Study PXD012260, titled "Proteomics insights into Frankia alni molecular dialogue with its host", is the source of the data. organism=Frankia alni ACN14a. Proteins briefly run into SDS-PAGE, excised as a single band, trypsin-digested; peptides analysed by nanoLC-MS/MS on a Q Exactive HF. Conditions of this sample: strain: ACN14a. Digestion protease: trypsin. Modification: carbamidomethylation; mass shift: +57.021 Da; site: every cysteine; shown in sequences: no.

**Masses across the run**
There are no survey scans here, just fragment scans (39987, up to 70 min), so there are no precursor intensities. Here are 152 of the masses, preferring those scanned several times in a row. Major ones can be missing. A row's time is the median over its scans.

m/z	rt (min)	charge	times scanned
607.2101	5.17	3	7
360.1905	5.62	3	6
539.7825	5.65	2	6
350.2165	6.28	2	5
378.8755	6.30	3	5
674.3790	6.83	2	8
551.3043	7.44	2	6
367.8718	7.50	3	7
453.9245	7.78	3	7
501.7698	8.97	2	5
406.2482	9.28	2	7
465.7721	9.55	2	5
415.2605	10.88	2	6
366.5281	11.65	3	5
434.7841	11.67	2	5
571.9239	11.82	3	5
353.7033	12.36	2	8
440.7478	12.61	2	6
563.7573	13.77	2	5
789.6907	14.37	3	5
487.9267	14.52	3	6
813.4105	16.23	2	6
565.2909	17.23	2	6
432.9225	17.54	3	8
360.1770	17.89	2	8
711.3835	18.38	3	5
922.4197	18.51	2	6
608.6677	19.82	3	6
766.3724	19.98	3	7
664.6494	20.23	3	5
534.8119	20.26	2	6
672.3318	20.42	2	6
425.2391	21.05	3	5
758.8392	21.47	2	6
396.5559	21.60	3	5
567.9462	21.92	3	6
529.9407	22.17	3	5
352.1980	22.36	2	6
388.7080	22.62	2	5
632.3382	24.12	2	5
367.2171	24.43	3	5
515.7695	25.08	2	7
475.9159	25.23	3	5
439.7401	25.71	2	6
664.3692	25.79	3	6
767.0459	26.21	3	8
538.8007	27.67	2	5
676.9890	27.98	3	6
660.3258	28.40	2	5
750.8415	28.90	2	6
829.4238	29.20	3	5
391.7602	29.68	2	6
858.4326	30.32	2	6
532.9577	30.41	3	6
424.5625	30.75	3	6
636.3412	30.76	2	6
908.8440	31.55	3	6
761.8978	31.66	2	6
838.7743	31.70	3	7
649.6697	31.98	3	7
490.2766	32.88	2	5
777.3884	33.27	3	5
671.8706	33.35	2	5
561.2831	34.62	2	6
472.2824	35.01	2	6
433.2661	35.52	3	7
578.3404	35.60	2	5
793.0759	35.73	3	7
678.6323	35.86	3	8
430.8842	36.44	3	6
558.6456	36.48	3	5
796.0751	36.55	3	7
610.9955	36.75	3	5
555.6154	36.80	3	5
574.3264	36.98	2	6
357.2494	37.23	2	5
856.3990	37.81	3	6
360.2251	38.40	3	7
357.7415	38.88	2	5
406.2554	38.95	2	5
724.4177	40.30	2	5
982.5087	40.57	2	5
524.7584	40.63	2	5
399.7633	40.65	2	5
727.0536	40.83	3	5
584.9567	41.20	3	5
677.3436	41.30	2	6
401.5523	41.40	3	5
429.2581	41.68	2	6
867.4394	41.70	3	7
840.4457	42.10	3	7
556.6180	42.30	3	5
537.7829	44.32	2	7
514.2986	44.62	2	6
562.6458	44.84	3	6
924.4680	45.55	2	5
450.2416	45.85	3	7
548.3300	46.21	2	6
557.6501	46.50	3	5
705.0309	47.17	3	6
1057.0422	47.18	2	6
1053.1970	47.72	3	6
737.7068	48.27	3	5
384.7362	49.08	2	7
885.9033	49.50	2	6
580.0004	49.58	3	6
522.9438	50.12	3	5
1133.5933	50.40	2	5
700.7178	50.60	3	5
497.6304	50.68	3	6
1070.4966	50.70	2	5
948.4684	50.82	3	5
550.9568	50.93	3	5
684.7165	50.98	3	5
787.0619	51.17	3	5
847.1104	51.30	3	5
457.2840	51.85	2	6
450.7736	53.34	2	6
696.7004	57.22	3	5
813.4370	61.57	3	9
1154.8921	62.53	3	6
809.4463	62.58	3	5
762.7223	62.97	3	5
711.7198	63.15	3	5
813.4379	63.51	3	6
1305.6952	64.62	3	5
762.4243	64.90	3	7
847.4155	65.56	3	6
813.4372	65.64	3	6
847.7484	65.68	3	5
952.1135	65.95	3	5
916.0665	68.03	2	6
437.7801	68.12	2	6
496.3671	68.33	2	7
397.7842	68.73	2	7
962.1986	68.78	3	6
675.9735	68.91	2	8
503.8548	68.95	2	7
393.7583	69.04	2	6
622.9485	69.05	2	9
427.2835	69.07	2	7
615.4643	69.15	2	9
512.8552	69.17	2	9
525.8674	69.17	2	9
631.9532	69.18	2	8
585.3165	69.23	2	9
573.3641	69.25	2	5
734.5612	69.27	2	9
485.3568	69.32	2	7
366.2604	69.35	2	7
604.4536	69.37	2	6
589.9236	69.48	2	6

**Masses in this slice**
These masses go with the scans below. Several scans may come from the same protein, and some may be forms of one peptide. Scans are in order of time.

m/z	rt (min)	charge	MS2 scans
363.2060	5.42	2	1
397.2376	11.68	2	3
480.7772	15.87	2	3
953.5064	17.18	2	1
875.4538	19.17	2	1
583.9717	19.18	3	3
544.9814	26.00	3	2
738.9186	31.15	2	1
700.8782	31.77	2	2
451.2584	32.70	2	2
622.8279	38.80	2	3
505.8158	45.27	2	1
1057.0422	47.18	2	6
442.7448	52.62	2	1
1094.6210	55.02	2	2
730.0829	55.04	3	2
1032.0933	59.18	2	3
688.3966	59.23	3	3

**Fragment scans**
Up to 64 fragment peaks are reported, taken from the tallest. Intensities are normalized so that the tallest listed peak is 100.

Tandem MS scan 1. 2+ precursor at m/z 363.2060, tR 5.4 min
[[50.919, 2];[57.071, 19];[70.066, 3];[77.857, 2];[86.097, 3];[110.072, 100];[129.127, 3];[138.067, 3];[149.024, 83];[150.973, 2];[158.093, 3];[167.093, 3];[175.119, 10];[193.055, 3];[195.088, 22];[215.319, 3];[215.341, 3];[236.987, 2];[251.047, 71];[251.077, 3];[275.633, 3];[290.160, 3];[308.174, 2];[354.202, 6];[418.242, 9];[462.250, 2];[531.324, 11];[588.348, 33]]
Matched peaks: 110.07 [imm H], 588.35 [y6], 195.09 [b2], 531.32 [y5], 175.12 [y1], 418.24 [y4], 354.20 [p-18^2], 290.16 [b3-18], 158.09 [y1-17], 167.09 [a2], 86.10 [imm L/I], 462.25 [b5-18], 308.17 [b3]
Candidates, best first: {"HGLATAR": "99%"}
From: ATP synthase subunit delta (atpH, Q0RDB1)

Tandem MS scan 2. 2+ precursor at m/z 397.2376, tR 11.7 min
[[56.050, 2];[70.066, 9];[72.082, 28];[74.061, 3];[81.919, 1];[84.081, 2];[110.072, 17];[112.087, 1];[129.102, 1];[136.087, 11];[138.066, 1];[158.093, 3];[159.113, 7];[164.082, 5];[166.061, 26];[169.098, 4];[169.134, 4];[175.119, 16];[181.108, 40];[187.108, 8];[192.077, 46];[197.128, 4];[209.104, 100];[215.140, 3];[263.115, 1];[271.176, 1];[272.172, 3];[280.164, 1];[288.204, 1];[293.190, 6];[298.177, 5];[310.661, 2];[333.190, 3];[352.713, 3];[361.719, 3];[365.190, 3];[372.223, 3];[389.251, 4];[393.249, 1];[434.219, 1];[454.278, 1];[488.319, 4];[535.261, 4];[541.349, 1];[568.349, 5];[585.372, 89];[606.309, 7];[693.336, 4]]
Matched peaks: 209.10 [b2], 585.37 [y5], 181.11 [a2], 72.08 [imm V], 110.07 [imm H], 175.12 [y1], 70.07 [imm P], 293.19 [y5^2], 568.35 [y5-17], 298.18 [int PVT], 488.32 [y4], 197.13 [int PV], 389.25 [y3], 169.13 [int PV-28], 372.22 [y3-17], 74.06 [imm T], 352.71 [y6-18^2], 361.72 [y6^2], 215.14 [int TL], 158.09 [y1-17], 112.09 [imm R-17], 280.16 [int PVT-18], 288.20 [y2], 271.18 [y2-17]
Candidates, best first: {"AHPVTLR": "99%"}
From: ATP synthase subunit delta (atpH, Q0RDB1)

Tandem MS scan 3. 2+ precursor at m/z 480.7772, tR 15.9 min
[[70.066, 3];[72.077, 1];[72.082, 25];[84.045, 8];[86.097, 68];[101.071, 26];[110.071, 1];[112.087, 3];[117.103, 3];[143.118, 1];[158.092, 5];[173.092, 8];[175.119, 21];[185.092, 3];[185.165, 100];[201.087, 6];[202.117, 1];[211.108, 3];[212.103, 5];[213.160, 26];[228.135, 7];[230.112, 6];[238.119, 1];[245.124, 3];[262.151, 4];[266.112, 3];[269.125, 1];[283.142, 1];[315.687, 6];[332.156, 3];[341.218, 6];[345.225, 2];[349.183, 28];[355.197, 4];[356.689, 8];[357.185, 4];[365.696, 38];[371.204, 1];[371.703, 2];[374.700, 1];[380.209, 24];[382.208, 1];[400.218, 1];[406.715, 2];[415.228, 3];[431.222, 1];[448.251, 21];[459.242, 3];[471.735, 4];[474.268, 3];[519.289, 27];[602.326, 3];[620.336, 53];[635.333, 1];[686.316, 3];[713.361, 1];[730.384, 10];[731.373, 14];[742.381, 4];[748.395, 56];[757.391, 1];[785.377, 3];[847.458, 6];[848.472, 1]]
Matched peaks: 185.17 [a2], 86.10 [imm L/I], 748.40 [y7], 620.34 [y6], 365.70 [y7-18^2], 349.18 [y3], 519.29 [y5], 101.07 [imm Q], 213.16 [b2], 72.08 [imm V], 175.12 [y1], 448.25 [y4], 731.37 [y7-17], 730.38 [y7-18], 173.09 [int TA], 84.05 [imm Q-17], 228.14 [int VQ], 847.46 [y8], 341.22 [b3], 230.11 [int QT], 158.09 [y1-17], 212.10 [int QT-18], 262.15 [y2], 415.23 [y8-18^2], 112.09 [imm R-17], 332.16 [y3-17], 245.12 [y2-17], 602.33 [y6-18], 202.12 [int QT-28], 431.22 [y4-17], 400.22 [int VQTA], 374.70 [y7^2]
Candidates, best first: {"IVQTAVSSR": "99%"}
From: ATP synthase subunit delta (atpH, Q0RDB1)

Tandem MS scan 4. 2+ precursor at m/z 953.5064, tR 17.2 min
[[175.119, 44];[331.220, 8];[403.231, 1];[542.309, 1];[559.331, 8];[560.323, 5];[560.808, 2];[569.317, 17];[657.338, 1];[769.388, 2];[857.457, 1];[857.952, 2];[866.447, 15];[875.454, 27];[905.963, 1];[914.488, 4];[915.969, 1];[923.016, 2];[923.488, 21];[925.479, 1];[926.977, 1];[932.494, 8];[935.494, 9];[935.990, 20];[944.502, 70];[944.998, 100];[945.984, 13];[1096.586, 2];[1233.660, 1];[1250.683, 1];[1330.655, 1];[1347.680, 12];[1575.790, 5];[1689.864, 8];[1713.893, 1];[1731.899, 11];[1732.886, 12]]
Matched peaks: 945.00 [p-17^2], 944.50 [p-18^2], 175.12 [y1], 569.32 [y9^2], 866.45 [b16^2], 1347.68 [b13], 1731.90 [b16], 559.33 [y4], 331.22 [y2], 1575.79 [b15], 769.39 [b8], 560.81 [y9-17^2], 1330.66 [b13-17], 1713.89 [b16-18], 542.31 [y4-17], 925.48 [b9], 657.34 [y5-17]
Candidates, best first: {"LAQQAAADRIHGDVERR": "90%"}
From: ATP synthase subunit delta (atpH, Q0RDB1)

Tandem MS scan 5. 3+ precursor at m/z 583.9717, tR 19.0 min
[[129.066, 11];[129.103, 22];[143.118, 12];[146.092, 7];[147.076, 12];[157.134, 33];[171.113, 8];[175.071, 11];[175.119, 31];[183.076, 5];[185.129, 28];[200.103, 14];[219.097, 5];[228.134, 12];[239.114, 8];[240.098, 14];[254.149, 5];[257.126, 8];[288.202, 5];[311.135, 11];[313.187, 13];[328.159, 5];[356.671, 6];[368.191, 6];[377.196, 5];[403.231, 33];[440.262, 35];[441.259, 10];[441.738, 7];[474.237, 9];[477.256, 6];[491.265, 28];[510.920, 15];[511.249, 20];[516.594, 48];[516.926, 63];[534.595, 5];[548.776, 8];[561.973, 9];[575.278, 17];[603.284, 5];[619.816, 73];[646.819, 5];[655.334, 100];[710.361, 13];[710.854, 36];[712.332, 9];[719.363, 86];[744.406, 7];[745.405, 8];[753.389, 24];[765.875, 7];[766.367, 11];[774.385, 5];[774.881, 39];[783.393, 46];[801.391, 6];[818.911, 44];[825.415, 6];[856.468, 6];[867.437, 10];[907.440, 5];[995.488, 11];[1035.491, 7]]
Relative to scan 4, this peptide measures about 156.10 Da lighter. Shared peaks include scan 4's y1. Shifted by that mass, divided by the ion's charge: scan 4's y4 to 403.23 (y3 here), y9^2 to 491.27 (y8^2 here).
Matched peaks: 655.33 [y12^2], 719.36 [y13^2], 619.82 [y11^2], 783.39 [y14^2], 818.91 [y15^2], 774.88 [y14-17^2], 710.85 [y13-17^2], 157.13 [a2], 403.23 [y3], 175.12 [y1], 491.27 [y8^2], 185.13 [b2], 575.28 [y5], 200.10 [int AQ], 313.19 [b3], 710.36 [y13-18^2], 712.33 [y6], 257.13 [int QQ], 548.78 [y9^2], 356.67 [y6^2], 825.42 [y7], 646.82 [y12-17^2], 774.39 [y14-18^2], 328.16 [int AQQ]
Candidates, best first: {"LAQQAAADRIHGDVER": "99%"}
From: ATP synthase subunit delta (atpH, Q0RDB1)

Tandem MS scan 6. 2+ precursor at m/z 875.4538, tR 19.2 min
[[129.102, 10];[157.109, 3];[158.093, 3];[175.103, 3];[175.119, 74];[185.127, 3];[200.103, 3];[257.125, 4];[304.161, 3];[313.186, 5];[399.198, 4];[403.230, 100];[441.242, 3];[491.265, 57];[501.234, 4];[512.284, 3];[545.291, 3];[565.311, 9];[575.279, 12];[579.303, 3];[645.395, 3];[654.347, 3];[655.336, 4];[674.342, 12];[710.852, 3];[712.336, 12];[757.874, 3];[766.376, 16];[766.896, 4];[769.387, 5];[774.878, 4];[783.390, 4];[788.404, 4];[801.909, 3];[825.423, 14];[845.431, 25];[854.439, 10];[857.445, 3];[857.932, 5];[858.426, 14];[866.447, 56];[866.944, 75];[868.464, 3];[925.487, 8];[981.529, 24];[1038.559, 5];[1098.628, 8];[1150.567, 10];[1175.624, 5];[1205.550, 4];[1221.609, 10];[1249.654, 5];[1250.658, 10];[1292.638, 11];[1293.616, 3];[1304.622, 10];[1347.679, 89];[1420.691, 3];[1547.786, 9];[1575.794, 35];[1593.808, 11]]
The same neutral mass as scan 5, in a different charge state and at about the same time. The peaks in common include that scan's y1, y3, y5, y6, y7, y8^2, y12^2 and y14^2.
Matched peaks: 403.23 [y3], 1347.68 [b13], 866.94 [p-17^2], 175.12 [y1], 491.27 [y8^2], 866.45 [p-18^2], 1575.79 [b15], 981.53 [y8], 825.42 [y7], 712.34 [y6], 674.34 [b13^2], 575.28 [y5], 1292.64 [y12-17], 1150.57 [y10-17], 1221.61 [y11-17], 565.31 [b6-18], 1547.79 [y14-18], 925.49 [b9], 313.19 [b3], 1038.56 [b10], 769.39 [b8], 1175.62 [b11], 399.20 [int AQQA], 655.34 [y12^2], 257.13 [int QQ], 788.40 [b15^2], 783.39 [y14^2], 774.88 [y14-17^2], 501.23 [y4-17], 654.35 [b7], 1420.69 [y13-17], 304.16 [y2], 512.28 [b5], 710.85 [y13-17^2], 200.10 [int AQ], 441.24 [b4], 157.11 [y1-18], 579.30 [b11-18^2], 158.09 [y1-17], 185.13 [b2]
Candidates, best first: {"LAQQAAADRIHGDVER": "99%"}
From: ATP synthase subunit delta (atpH, Q0RDB1)

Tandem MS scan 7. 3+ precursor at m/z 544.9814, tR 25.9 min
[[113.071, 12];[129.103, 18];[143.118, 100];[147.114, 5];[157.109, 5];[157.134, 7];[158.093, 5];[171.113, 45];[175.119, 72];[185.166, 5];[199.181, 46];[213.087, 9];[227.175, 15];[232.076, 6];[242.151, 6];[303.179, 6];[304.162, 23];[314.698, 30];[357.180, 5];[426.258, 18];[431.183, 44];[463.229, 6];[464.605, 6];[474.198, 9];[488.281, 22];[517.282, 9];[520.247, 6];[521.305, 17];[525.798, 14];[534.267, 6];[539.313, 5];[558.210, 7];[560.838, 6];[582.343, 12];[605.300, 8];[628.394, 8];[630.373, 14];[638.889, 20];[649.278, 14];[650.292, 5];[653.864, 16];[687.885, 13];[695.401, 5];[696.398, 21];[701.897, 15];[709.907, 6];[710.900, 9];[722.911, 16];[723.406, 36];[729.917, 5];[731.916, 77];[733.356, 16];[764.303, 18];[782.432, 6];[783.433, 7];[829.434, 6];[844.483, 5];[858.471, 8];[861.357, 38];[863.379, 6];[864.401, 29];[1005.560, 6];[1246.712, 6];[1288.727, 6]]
Matched peaks: 143.12 [a2], 731.92 [y12^2], 175.12 [y1], 199.18 [int LL-28], 171.11 [b2], 723.41 [y12-17^2], 314.70 [y5^2], 488.28 [y12^3], 696.40 [y11^2], 638.89 [y10^2], 521.31 [y13^3], 722.91 [y12-18^2], 227.18 [int LL], 630.37 [y10-17^2], 525.80 [y8^2], 687.89 [y11-17^2], 582.34 [y9^2], 517.28 [y8-17^2], 628.39 [y5], 464.61 [y11^3], 1005.56 [b9], 242.15 [b3], 357.18 [b4], 157.11 [y1-18], 539.31 [p-17^3], 158.09 [y1-17], 729.92 [b13^2]
Candidates, best first: {"AVADLLHREPTVRR": "99%"}
From: ATP synthase subunit delta (atpH, Q0RDB1)

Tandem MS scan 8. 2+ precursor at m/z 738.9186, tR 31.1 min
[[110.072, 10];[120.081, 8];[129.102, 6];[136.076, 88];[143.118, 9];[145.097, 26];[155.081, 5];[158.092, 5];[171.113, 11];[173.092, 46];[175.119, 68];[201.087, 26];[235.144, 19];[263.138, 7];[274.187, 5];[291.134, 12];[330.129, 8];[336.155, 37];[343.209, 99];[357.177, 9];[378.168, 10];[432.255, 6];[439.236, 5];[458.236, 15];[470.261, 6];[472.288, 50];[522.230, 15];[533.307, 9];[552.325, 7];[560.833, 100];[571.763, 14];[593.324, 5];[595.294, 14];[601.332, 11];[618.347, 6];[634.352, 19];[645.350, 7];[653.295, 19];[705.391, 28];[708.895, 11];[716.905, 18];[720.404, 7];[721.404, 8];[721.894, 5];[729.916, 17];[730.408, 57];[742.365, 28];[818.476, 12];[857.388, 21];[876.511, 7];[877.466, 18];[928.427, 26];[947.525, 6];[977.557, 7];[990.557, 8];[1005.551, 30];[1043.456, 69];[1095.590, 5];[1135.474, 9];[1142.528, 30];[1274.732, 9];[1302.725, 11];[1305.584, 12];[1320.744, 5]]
Relative to scan 7, this peptide measures about 156.10 Da lighter. The peaks in common include scan 7's b2, b4, b9 and y1. Moved by the same mass, divided by the ion's charge: that scan's y5 to 472.29 (y4 here), y10^2 to 560.83 (y9^2 here), y11^2 to 618.35 (y10^2 here).
Matched peaks: 560.83 [y9^2], 175.12 [y1], 730.41 [p-17^2], 472.29 [y4], 1005.55 [b9], 877.47 [y7-17], 729.92 [p-18^2], 601.33 [y5], 171.11 [b2], 1302.73 [b12], 110.07 [imm H], 357.18 [b4], 1274.73 [a12], 143.12 [a2], 990.56 [y8-17], 645.35 [y11-17^2], 552.33 [y9-17^2], 720.40 [b7], 977.56 [a9], 876.51 [b8], 470.26 [b5], 618.35 [y10^2], 158.09 [y1-17], 439.24 [y7-17^2], 274.19 [y2], 593.32 [b11-18^2]
Candidates, best first: {"AVADLLHREPTVR": "99%"}
From: ATP synthase subunit delta (atpH, Q0RDB1)
Likely interfering peptide: TAYVDADFHDPAR (2+), giving 173.09 [b2], 336.16 [b3], 343.21 [y3], 458.24 [y4], 595.29 [y5], 742.37 [y6], 857.39 [y7], 928.43 [y8], 1043.46 [y9], 1135.47 [b10], 1142.53 [y10], 1305.58 [y11]

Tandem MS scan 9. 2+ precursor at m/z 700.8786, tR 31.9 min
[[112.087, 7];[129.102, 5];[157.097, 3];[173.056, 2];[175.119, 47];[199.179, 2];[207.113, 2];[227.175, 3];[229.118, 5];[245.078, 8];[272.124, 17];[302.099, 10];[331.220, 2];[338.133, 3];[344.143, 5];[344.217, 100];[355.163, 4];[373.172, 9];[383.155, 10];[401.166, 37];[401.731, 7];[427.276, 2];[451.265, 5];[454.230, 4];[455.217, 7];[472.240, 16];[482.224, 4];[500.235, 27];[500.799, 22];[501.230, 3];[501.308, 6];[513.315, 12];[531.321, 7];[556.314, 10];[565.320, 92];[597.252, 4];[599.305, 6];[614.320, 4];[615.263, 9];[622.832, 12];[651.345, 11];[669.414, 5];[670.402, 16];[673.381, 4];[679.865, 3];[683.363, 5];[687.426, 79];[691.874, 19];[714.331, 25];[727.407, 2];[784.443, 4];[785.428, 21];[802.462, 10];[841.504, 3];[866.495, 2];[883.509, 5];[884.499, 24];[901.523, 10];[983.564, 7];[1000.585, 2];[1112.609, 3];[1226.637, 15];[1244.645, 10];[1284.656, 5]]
Matched peaks: 344.22 [y6^2], 565.32 [y10^2], 687.43 [y6], 175.12 [y1], 401.17 [b4], 500.24 [b5], 714.33 [b7], 884.50 [y8-17], 500.80 [y9^2], 785.43 [y7-17], 691.87 [p-18^2], 272.12 [b3], 670.40 [y6-17], 472.24 [a5], 1226.64 [b12], 622.83 [y11^2], 651.35 [y12^2], 302.10 [int GDE], 556.31 [y10-18^2], 901.52 [y8], 383.16 [b4-18], 373.17 [a4], 245.08 [int DE], 983.56 [y9-17], 112.09 [imm R-17], 401.73 [y7^2], 599.31 [b6], 883.51 [y8-18], 229.12 [int EV], 451.27 [y8^2], 1284.66 [y12-17], 344.14 [int DEV], 129.10 [a2], 669.41 [y6-18], 482.22 [b5-18], 614.32 [y11-17^2], 784.44 [y7-18], 157.10 [b2], 1112.61 [y10-17], 173.06 [int GD], 427.28 [y3-17], 1000.59 [y9], 331.22 [y2]
Candidates, best first: {"VGDEVVDGSVLRR": "99%"}
From: ATP synthase subunit delta (atpH, Q0RDB1)

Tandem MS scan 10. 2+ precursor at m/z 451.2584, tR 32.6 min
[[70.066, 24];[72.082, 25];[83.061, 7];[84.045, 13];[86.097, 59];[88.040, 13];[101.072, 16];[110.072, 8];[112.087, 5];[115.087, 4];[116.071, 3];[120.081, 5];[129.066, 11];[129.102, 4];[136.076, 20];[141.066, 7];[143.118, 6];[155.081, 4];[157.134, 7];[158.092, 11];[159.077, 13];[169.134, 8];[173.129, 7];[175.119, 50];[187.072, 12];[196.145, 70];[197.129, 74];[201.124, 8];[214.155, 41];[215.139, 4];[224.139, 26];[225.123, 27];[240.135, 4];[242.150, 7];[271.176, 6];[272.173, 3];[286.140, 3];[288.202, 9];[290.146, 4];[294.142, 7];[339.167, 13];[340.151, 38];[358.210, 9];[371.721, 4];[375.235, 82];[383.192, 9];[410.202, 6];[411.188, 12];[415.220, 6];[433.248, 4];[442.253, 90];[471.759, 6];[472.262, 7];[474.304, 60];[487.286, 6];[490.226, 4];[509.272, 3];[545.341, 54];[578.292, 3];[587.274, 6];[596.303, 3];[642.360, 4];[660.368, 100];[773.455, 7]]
Matched peaks: 660.37 [y6], 442.25 [p-18^2], 375.24 [y3], 474.30 [y4], 86.10 [imm L/I], 545.34 [y5], 175.12 [y1], 214.16 [a2], 340.15 [b3-17], 225.12 [b2-17], 224.14 [b2-18], 72.08 [imm V], 101.07 [a1], 88.04 [imm D], 159.08 [int DA-28], 84.05 [imm Q-17], 339.17 [b3-18], 187.07 [int DA], 411.19 [b4-17], 158.09 [y1-17], 288.20 [y2], 358.21 [y3-17], 201.12 [int SL], 242.15 [b2], 173.13 [int SL-28], 773.46 [y7], 271.18 [y2-17], 410.20 [b4-18], 112.09 [imm R-17], 642.36 [y6-18], 596.30 [b6-18], 509.27 [b5-18], 286.14 [int DAV]
Candidates, best first: {"QLDAVSLR": "99%"}
From: ATP synthase subunit delta (atpH, Q0RDB1)

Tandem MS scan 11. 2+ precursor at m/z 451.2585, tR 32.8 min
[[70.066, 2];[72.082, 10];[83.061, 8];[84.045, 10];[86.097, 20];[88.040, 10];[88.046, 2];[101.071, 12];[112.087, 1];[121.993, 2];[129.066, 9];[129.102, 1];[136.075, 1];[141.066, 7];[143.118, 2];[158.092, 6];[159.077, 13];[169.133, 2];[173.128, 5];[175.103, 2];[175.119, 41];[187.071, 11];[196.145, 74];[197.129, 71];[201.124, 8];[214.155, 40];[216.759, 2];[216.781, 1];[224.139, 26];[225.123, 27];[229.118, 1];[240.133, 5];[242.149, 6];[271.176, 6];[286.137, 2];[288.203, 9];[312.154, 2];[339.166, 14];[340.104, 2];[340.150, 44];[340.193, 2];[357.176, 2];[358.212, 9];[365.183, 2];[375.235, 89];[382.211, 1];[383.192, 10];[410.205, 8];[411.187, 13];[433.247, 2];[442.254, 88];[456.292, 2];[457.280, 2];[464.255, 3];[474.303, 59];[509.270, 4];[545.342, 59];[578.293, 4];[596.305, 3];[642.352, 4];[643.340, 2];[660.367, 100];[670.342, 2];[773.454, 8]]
The same precursor as scan 10 and at about the same time. Recurring here: scan 10's b2, y1, y2, y3, y4, y5, y6 and y7.
Matched peaks: 660.37 [y6], 375.24 [y3], 442.25 [p-18^2], 474.30 [y4], 545.34 [y5], 340.15 [b3-17], 175.12 [y1], 214.16 [a2], 225.12 [b2-17], 224.14 [b2-18], 86.10 [imm L/I], 339.17 [b3-18], 159.08 [int DA-28], 411.19 [b4-17], 101.07 [a1], 187.07 [int DA], 72.08 [imm V], 84.05 [imm Q-17], 88.04 [imm D], 288.20 [y2], 358.21 [y3-17], 201.12 [int SL], 410.21 [b4-18], 773.45 [y7], 158.09 [y1-17], 242.15 [b2], 271.18 [y2-17], 173.13 [int SL-28], 509.27 [b5-18], 642.35 [y6-18], 596.31 [b6-18], 456.29 [y4-18], 643.34 [y6-17], 357.18 [b3], 457.28 [y4-17], 286.14 [int DAV], 229.12 [int LD], 112.09 [imm R-17]
Candidates, best first: {"QLDAVSLR": "99%"}
From: ATP synthase subunit delta (atpH, Q0RDB1)

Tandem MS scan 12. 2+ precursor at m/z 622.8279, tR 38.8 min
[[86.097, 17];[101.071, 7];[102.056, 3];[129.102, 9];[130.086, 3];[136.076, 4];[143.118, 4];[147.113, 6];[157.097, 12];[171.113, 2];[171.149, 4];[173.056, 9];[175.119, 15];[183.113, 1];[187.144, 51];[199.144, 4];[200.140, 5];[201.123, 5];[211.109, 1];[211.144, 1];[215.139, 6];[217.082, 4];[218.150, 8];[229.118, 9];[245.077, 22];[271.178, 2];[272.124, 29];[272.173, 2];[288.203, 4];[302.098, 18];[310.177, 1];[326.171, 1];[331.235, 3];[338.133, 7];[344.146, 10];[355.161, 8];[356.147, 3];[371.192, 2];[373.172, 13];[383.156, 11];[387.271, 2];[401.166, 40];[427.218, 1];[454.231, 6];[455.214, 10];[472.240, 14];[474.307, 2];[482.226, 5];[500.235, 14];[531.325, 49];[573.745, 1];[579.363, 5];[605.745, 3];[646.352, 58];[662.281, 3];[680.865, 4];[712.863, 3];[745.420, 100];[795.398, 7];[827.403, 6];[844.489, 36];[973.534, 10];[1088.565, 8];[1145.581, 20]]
Against scan 9, the neutral mass is about 156.10 Da lighter. Shared peaks include scan 9's b2, b3, b4, b5 and y1. Shifted by that mass: scan 9's y6 to 531.33 (y5 here), y8 to 745.42 (y7 here), y9 to 844.49 (y8 here).
Matched peaks: 745.42 [y7], 646.35 [y6], 531.33 [y5], 401.17 [b4], 844.49 [y8], 272.12 [b3], 245.08 [int DE], 1145.58 [y11], 302.10 [int GDE], 86.10 [imm L/I], 175.12 [y1], 500.24 [b5], 472.24 [a5], 373.17 [a4], 157.10 [b2], 383.16 [b4-18], 344.15 [int DEV], 973.53 [y9], 173.06 [int GD], 129.10 [a2], 229.12 [int EV], 1088.57 [y10], 482.23 [b5-18], 201.12 [int EV-28], 171.15 [int VV-28], 217.08 [int DE-28], 288.20 [y2], 199.14 [int VV], 102.06 [imm E], 271.18 [y2-17], 474.31 [y4], 371.19 [int VVDG], 387.27 [y3], 211.11 [int EV-18]
Candidates, best first: {"VGDEVVDGSVLR": "99%"}
From: ATP synthase subunit delta (atpH, Q0RDB1)

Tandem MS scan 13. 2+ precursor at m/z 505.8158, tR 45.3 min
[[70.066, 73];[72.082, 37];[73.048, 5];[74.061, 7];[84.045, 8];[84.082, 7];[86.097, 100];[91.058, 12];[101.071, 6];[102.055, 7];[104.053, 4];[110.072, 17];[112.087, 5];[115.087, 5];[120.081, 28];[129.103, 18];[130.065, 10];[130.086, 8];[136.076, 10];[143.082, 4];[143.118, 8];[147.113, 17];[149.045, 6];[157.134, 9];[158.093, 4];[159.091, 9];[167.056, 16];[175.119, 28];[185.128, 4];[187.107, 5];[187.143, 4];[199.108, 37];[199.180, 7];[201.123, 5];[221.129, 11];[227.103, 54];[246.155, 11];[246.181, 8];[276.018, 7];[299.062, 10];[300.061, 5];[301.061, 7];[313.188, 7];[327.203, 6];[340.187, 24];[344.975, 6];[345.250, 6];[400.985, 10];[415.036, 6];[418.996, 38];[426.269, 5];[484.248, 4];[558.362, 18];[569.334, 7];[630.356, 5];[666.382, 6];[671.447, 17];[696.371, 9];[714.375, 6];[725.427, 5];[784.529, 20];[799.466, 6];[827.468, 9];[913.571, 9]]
Matched peaks: 86.10 [imm L/I], 70.07 [imm P], 227.10 [b2], 72.08 [imm V], 199.11 [a2], 340.19 [b3], 784.53 [y8], 558.36 [y6], 129.10 [y1-18], 671.45 [y7], 147.11 [y1], 913.57 [y9], 130.09 [y1-17], 246.18 [y2], 84.05 [imm E-18], 313.19 [int GGVV], 84.08 [imm K-17], 102.06 [imm E], 345.25 [y3], 327.20 [int LGGV], 666.38 [b7]
Candidates, best first: {"PELLGGVVVK": "99%"}
From: ATP synthase subunit delta (atpH, Q0RDB1)

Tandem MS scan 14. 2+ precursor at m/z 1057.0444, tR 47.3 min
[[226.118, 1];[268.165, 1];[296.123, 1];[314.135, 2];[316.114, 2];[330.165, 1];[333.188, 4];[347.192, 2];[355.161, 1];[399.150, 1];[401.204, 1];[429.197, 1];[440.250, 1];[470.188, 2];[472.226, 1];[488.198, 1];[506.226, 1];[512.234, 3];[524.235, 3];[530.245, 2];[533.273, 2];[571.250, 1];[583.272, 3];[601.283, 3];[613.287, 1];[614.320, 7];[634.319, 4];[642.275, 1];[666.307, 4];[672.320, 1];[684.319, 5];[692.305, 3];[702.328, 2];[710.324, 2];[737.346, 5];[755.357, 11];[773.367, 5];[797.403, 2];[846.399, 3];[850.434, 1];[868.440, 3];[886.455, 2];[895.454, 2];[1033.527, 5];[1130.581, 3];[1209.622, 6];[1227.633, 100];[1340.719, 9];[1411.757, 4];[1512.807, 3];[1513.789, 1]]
Matched peaks: 1227.63 [y13], 755.36 [b8-18], 1340.72 [y14], 614.32 [y13^2], 1209.62 [y13-18], 684.32 [b7-18], 773.37 [b8], 1033.53 [y11], 333.19 [y3], 634.32 [y6], 1411.76 [y15], 1512.81 [y16], 583.27 [b6-18], 601.28 [b6], 868.44 [b9-18], 1130.58 [y12], 512.23 [b5-18], 702.33 [b7], 530.25 [b5], 886.46 [b9], 316.11 [int DEA], 401.20 [b4], 226.12 [int PGA], 268.17 [b3-18], 429.20 [int LDEA], 330.17 [int TLD]
Candidates, best first: {"ATLDEATAIPPGAAVTSVDASR": "90%"}
From: ATP synthase subunit delta (atpH, Q0RDB1)

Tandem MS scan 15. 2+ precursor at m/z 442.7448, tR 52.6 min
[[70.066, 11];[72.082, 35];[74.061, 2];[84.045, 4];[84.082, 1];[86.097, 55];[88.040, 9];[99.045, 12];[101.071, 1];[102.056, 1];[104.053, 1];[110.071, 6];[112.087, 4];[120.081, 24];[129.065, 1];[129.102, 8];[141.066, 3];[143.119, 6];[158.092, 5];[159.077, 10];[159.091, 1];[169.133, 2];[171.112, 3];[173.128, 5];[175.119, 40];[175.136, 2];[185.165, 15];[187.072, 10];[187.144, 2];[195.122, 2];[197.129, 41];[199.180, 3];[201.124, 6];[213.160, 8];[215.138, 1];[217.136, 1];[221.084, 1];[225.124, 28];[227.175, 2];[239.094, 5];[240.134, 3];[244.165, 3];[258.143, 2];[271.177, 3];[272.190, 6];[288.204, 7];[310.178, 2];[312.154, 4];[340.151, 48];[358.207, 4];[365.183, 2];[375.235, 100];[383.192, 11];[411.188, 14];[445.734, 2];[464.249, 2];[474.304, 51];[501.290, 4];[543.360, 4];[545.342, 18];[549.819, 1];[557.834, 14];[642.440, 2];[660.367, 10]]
Against scan 10, the neutral mass is about 17.03 Da lighter. Recurring here: scan 10's y1, y2, y3, y4, y5 and y6. Shifted by that mass: that scan's b2 to 225.12.
Matched peaks: 375.24 [y3], 86.10 [imm L/I], 474.30 [y4], 340.15 [b3], 197.13 [a2], 175.12 [y1], 72.08 [imm V], 225.12 [b2], 545.34 [y5], 411.19 [b4], 383.19 [a4], 159.08 [int DA-28], 187.07 [int DA], 660.37 [y6], 88.04 [imm D], 288.20 [y2], 143.12 [int AV-28], 201.12 [int SL], 158.09 [y1-17], 173.13 [int SL-28], 84.05 [a1], 112.09 [imm R-17], 312.15 [a3], 358.21 [y3-17], 240.13 [int AVS-18], 171.11 [int AV], 271.18 [y2-17], 258.14 [int AVS], 101.07 [imm Q]
Candidates, best first: {"[Gln->pyro-Glu]-QLDAVSLR": "99%"}
From: ATP synthase subunit delta (atpH, Q0RDB1)

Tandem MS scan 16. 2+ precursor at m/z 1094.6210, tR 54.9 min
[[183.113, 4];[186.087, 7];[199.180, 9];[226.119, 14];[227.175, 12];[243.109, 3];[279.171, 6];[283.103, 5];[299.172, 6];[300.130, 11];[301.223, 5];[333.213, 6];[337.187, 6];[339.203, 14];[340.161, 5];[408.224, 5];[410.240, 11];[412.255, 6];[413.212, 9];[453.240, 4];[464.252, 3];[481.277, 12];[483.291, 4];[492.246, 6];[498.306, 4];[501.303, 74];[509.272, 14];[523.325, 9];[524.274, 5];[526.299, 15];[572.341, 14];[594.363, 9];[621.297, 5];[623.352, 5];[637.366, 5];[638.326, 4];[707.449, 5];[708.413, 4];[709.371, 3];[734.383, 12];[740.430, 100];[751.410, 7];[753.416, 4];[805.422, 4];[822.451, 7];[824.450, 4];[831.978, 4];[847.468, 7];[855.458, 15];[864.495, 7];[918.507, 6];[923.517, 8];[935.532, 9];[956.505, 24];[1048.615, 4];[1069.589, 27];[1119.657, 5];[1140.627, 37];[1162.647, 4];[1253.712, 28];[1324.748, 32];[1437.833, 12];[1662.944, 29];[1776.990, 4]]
Matched peaks: 740.43 [y8], 501.30 [y5], 1140.63 [y12], 1324.75 [y14], 1662.94 [y17], 1253.71 [y13], 1069.59 [y11], 956.51 [y10], 526.30 [b5], 855.46 [y9], 572.34 [y6], 339.20 [int PQL], 509.27 [b5-17], 226.12 [int PQ], 1437.83 [y15], 227.18 [b2], 734.38 [b7-17], 410.24 [int PQLA], 300.13 [int GQN], 935.53 [b9], 594.36 [int PQLALA], 523.33 [int PQLAL], 413.21 [int LGQN], 199.18 [a2], 751.41 [b7], 847.47 [b8-17], 186.09 [int GQ], 864.50 [b8], 299.17 [int LGQ], 918.51 [b9-17], 333.21 [y3], 337.19 [int PAAP], 412.26 [b4], 340.16 [int QNP], 408.22 [int PAAPA], 1119.66 [b11], 623.35 [b6], 498.31 [a5], 831.98 [y17^2], 1776.99 [y18], 1048.62 [b10], 483.29 [y5-18], 243.11 [int QN]
Candidates, best first: {"ILGQNPQLALALTDPAAPASVK": "99%"}
From: ATP synthase subunit delta (atpH, Q0RDB1)

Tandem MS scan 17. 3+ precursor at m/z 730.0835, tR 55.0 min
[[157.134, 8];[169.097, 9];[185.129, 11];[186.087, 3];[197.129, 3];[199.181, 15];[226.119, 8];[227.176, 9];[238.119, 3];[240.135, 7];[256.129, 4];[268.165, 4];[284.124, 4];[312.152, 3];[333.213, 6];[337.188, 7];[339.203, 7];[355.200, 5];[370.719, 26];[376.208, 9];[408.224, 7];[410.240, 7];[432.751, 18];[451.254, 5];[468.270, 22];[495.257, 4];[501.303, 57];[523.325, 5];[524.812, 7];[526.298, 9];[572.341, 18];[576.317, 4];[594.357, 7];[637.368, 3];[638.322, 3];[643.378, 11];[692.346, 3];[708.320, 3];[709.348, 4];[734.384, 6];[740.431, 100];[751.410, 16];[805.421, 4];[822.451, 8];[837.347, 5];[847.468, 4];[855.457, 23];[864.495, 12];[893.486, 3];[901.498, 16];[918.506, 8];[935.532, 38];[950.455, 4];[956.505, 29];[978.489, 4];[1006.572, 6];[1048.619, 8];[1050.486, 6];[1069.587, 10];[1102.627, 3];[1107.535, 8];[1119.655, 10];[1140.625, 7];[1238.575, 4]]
Same neutral mass as scan 16, at another charge and at about the same time. Shared peaks include scan 16's y3, y5, y6, y8, y9, y10, y11 and y12.
Matched peaks: 740.43 [y8], 501.30 [y5], 935.53 [b9], 956.51 [y10], 370.72 [y8^2], 855.46 [y9], 572.34 [y6], 751.41 [b7], 199.18 [a2], 864.50 [b8], 643.38 [y7], 185.13 [int LA], 1119.66 [b11], 1069.59 [y11], 227.18 [b2], 526.30 [b5], 169.10 [int PA], 1048.62 [b10], 918.51 [b9-17], 226.12 [int PQ], 157.13 [int LA-28], 337.19 [int PAAP], 410.24 [int PQLA], 408.22 [int PAAPA], 1140.63 [y12], 594.36 [int PQLALA], 240.14 [int PAA], 339.20 [int PQL], 734.38 [b7-17], 333.21 [y3], 355.20 [int PASV], 523.33 [int PQLAL], 495.26 [int PAAPAS], 256.13 [int PAS], 284.12 [int DPA], 847.47 [b8-17], 1102.63 [b11-17], 186.09 [int GQ], 238.12 [int PAS-18]
Candidates, best first: {"ILGQNPQLALALTDPAAPASVK": "99%"}
From: ATP synthase subunit delta (atpH, Q0RDB1)

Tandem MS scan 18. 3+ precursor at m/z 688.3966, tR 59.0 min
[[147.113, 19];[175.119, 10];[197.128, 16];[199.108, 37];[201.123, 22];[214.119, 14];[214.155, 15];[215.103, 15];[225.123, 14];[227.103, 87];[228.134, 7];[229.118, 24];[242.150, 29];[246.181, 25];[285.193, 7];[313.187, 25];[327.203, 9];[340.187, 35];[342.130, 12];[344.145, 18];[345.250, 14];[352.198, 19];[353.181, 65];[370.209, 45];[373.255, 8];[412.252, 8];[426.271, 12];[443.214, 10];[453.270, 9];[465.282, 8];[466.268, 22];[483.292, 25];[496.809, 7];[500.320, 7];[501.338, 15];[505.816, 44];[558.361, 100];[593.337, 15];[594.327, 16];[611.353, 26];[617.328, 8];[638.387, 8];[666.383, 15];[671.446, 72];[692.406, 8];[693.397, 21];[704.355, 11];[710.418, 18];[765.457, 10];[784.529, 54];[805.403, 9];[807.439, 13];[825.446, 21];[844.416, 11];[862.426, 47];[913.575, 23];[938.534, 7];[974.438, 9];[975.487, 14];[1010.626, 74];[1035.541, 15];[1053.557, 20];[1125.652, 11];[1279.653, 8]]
Relative to scan 13, this peptide measures about 1052.55 Da heavier. Shared peaks include that scan's y1, y2, y3, y6, y7, y8 and y9. Shifted by that mass: scan 13's b2 to 1279.65 (b11 here).
Matched peaks: 558.36 [y6], 227.10 [int PE], 1010.63 [y10], 671.45 [y7], 353.18 [b3-17], 784.53 [y8], 370.21 [b3], 505.82 [y10^2], 199.11 [int PE-28], 340.19 [int PEL], 242.15 [b2], 611.35 [b5], 313.19 [int GGVV], 483.29 [b4], 246.18 [y2], 229.12 [int DL], 913.58 [y9], 201.12 [int DL-28], 466.27 [b4-17], 825.45 [b7], 693.40 [b6-17], 1053.56 [b9], 147.11 [y1], 352.20 [b3-18], 344.15 [int DLD], 710.42 [b6], 594.33 [b5-17], 1035.54 [b9-18], 501.34 [y5], 215.10 [int VD], 593.34 [b5-18], 214.16 [a2], 225.12 [b2-17], 214.12 [int GGV], 345.25 [y3], 807.44 [b7-18], 342.13 [int DPE], 1125.65 [y11], 443.21 [int VDLD], 453.27 [int PELL], 327.20 [int LGGV], 465.28 [b4-18], 692.41 [b6-18], 1279.65 [b11], 496.81 [y10-18^2], 938.53 [b8], 228.13 [int QV]
Candidates, best first: {"QIQLQVDLDPELLGGVVVK": "99%"}
From: ATP synthase subunit delta (atpH, Q0RDB1)

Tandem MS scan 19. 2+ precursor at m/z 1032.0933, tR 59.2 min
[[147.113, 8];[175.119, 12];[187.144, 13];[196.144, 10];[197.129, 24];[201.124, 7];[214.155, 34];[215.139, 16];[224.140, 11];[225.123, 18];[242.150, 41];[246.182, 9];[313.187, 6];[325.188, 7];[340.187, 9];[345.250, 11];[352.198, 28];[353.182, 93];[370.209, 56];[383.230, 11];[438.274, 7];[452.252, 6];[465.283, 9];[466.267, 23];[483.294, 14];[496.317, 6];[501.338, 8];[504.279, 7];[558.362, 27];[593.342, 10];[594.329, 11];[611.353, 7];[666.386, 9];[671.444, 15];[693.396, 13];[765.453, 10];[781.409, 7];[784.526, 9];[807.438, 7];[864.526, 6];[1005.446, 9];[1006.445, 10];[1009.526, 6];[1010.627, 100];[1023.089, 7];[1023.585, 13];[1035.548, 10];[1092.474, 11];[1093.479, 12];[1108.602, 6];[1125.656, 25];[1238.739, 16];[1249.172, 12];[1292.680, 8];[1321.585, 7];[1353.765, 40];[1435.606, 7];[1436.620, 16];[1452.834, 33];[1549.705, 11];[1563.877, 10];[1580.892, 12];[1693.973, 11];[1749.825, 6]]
The same neutral mass as scan 18, at another charge and at about the same time. The peaks in common include scan 18's y2, y3, y5, y6, y7, y8, y10 and y11.
Matched peaks: 1010.63 [y10], 353.18 [b3-17], 370.21 [b3], 242.15 [b2], 1353.77 [y13], 214.16 [a2], 1452.83 [y14], 352.20 [b3-18], 558.36 [y6], 1125.66 [y11], 466.27 [b4-17], 225.12 [b2-17], 1238.74 [y12], 671.44 [y7], 483.29 [b4], 1023.59 [p-17^2], 693.40 [b6-17], 1580.89 [y15], 224.14 [b2-18], 594.33 [b5-17], 345.25 [y3], 1693.97 [y16], 1563.88 [y15-17], 1035.55 [b9-18], 593.34 [b5-18], 465.28 [b4-18], 784.53 [y8], 340.19 [int PEL], 246.18 [y2], 501.34 [y5], 147.11 [y1], 1023.09 [p-18^2], 611.35 [b5], 807.44 [b7-18], 313.19 [int GGVV]
Candidates, best first: {"QIQLQVDLDPELLGGVVVK": "99%"}
From: ATP synthase subunit delta (atpH, Q0RDB1)

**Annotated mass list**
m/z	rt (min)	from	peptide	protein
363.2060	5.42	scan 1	HGLATAR	atpH
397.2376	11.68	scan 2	AHPVTLR	atpH
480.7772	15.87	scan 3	IVQTAVSSR	atpH
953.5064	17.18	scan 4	LAQQAAADRIHGDVERR	atpH
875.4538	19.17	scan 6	LAQQAAADRIHGDVER	atpH
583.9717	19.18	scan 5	LAQQAAADRIHGDVER	atpH
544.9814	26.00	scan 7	AVADLLHREPTVRR	atpH
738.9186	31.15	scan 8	AVADLLHREPTVR	atpH
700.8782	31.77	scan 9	VGDEVVDGSVLRR	atpH
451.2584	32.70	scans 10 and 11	QLDAVSLR	atpH
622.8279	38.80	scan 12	VGDEVVDGSVLR	atpH
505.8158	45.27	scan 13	PELLGGVVVK	atpH
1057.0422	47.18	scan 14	ATLDEATAIPPGAAVTSVDASR	atpH
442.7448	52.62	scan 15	[Gln->pyro-Glu]-QLDAVSLR	atpH
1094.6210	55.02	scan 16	ILGQNPQLALALTDPAAPASVK	atpH
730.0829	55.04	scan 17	ILGQNPQLALALTDPAAPASVK	atpH
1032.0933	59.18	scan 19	QIQLQVDLDPELLGGVVVK	atpH
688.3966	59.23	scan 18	QIQLQVDLDPELLGGVVVK	atpH

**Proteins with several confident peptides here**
- Scans 1, 2, 3, 4, 5, 6, 7, 8, 9, 10, 11, 12, 13, 14, 15, 16, 17, 18 and 19: 14 peptides of ATP synthase subunit delta (atpH, Q0RDB1). These scans cover residues 7-35, 42-55, 78-94, 136-157, 169-192 and 236-267 of its 277 residues.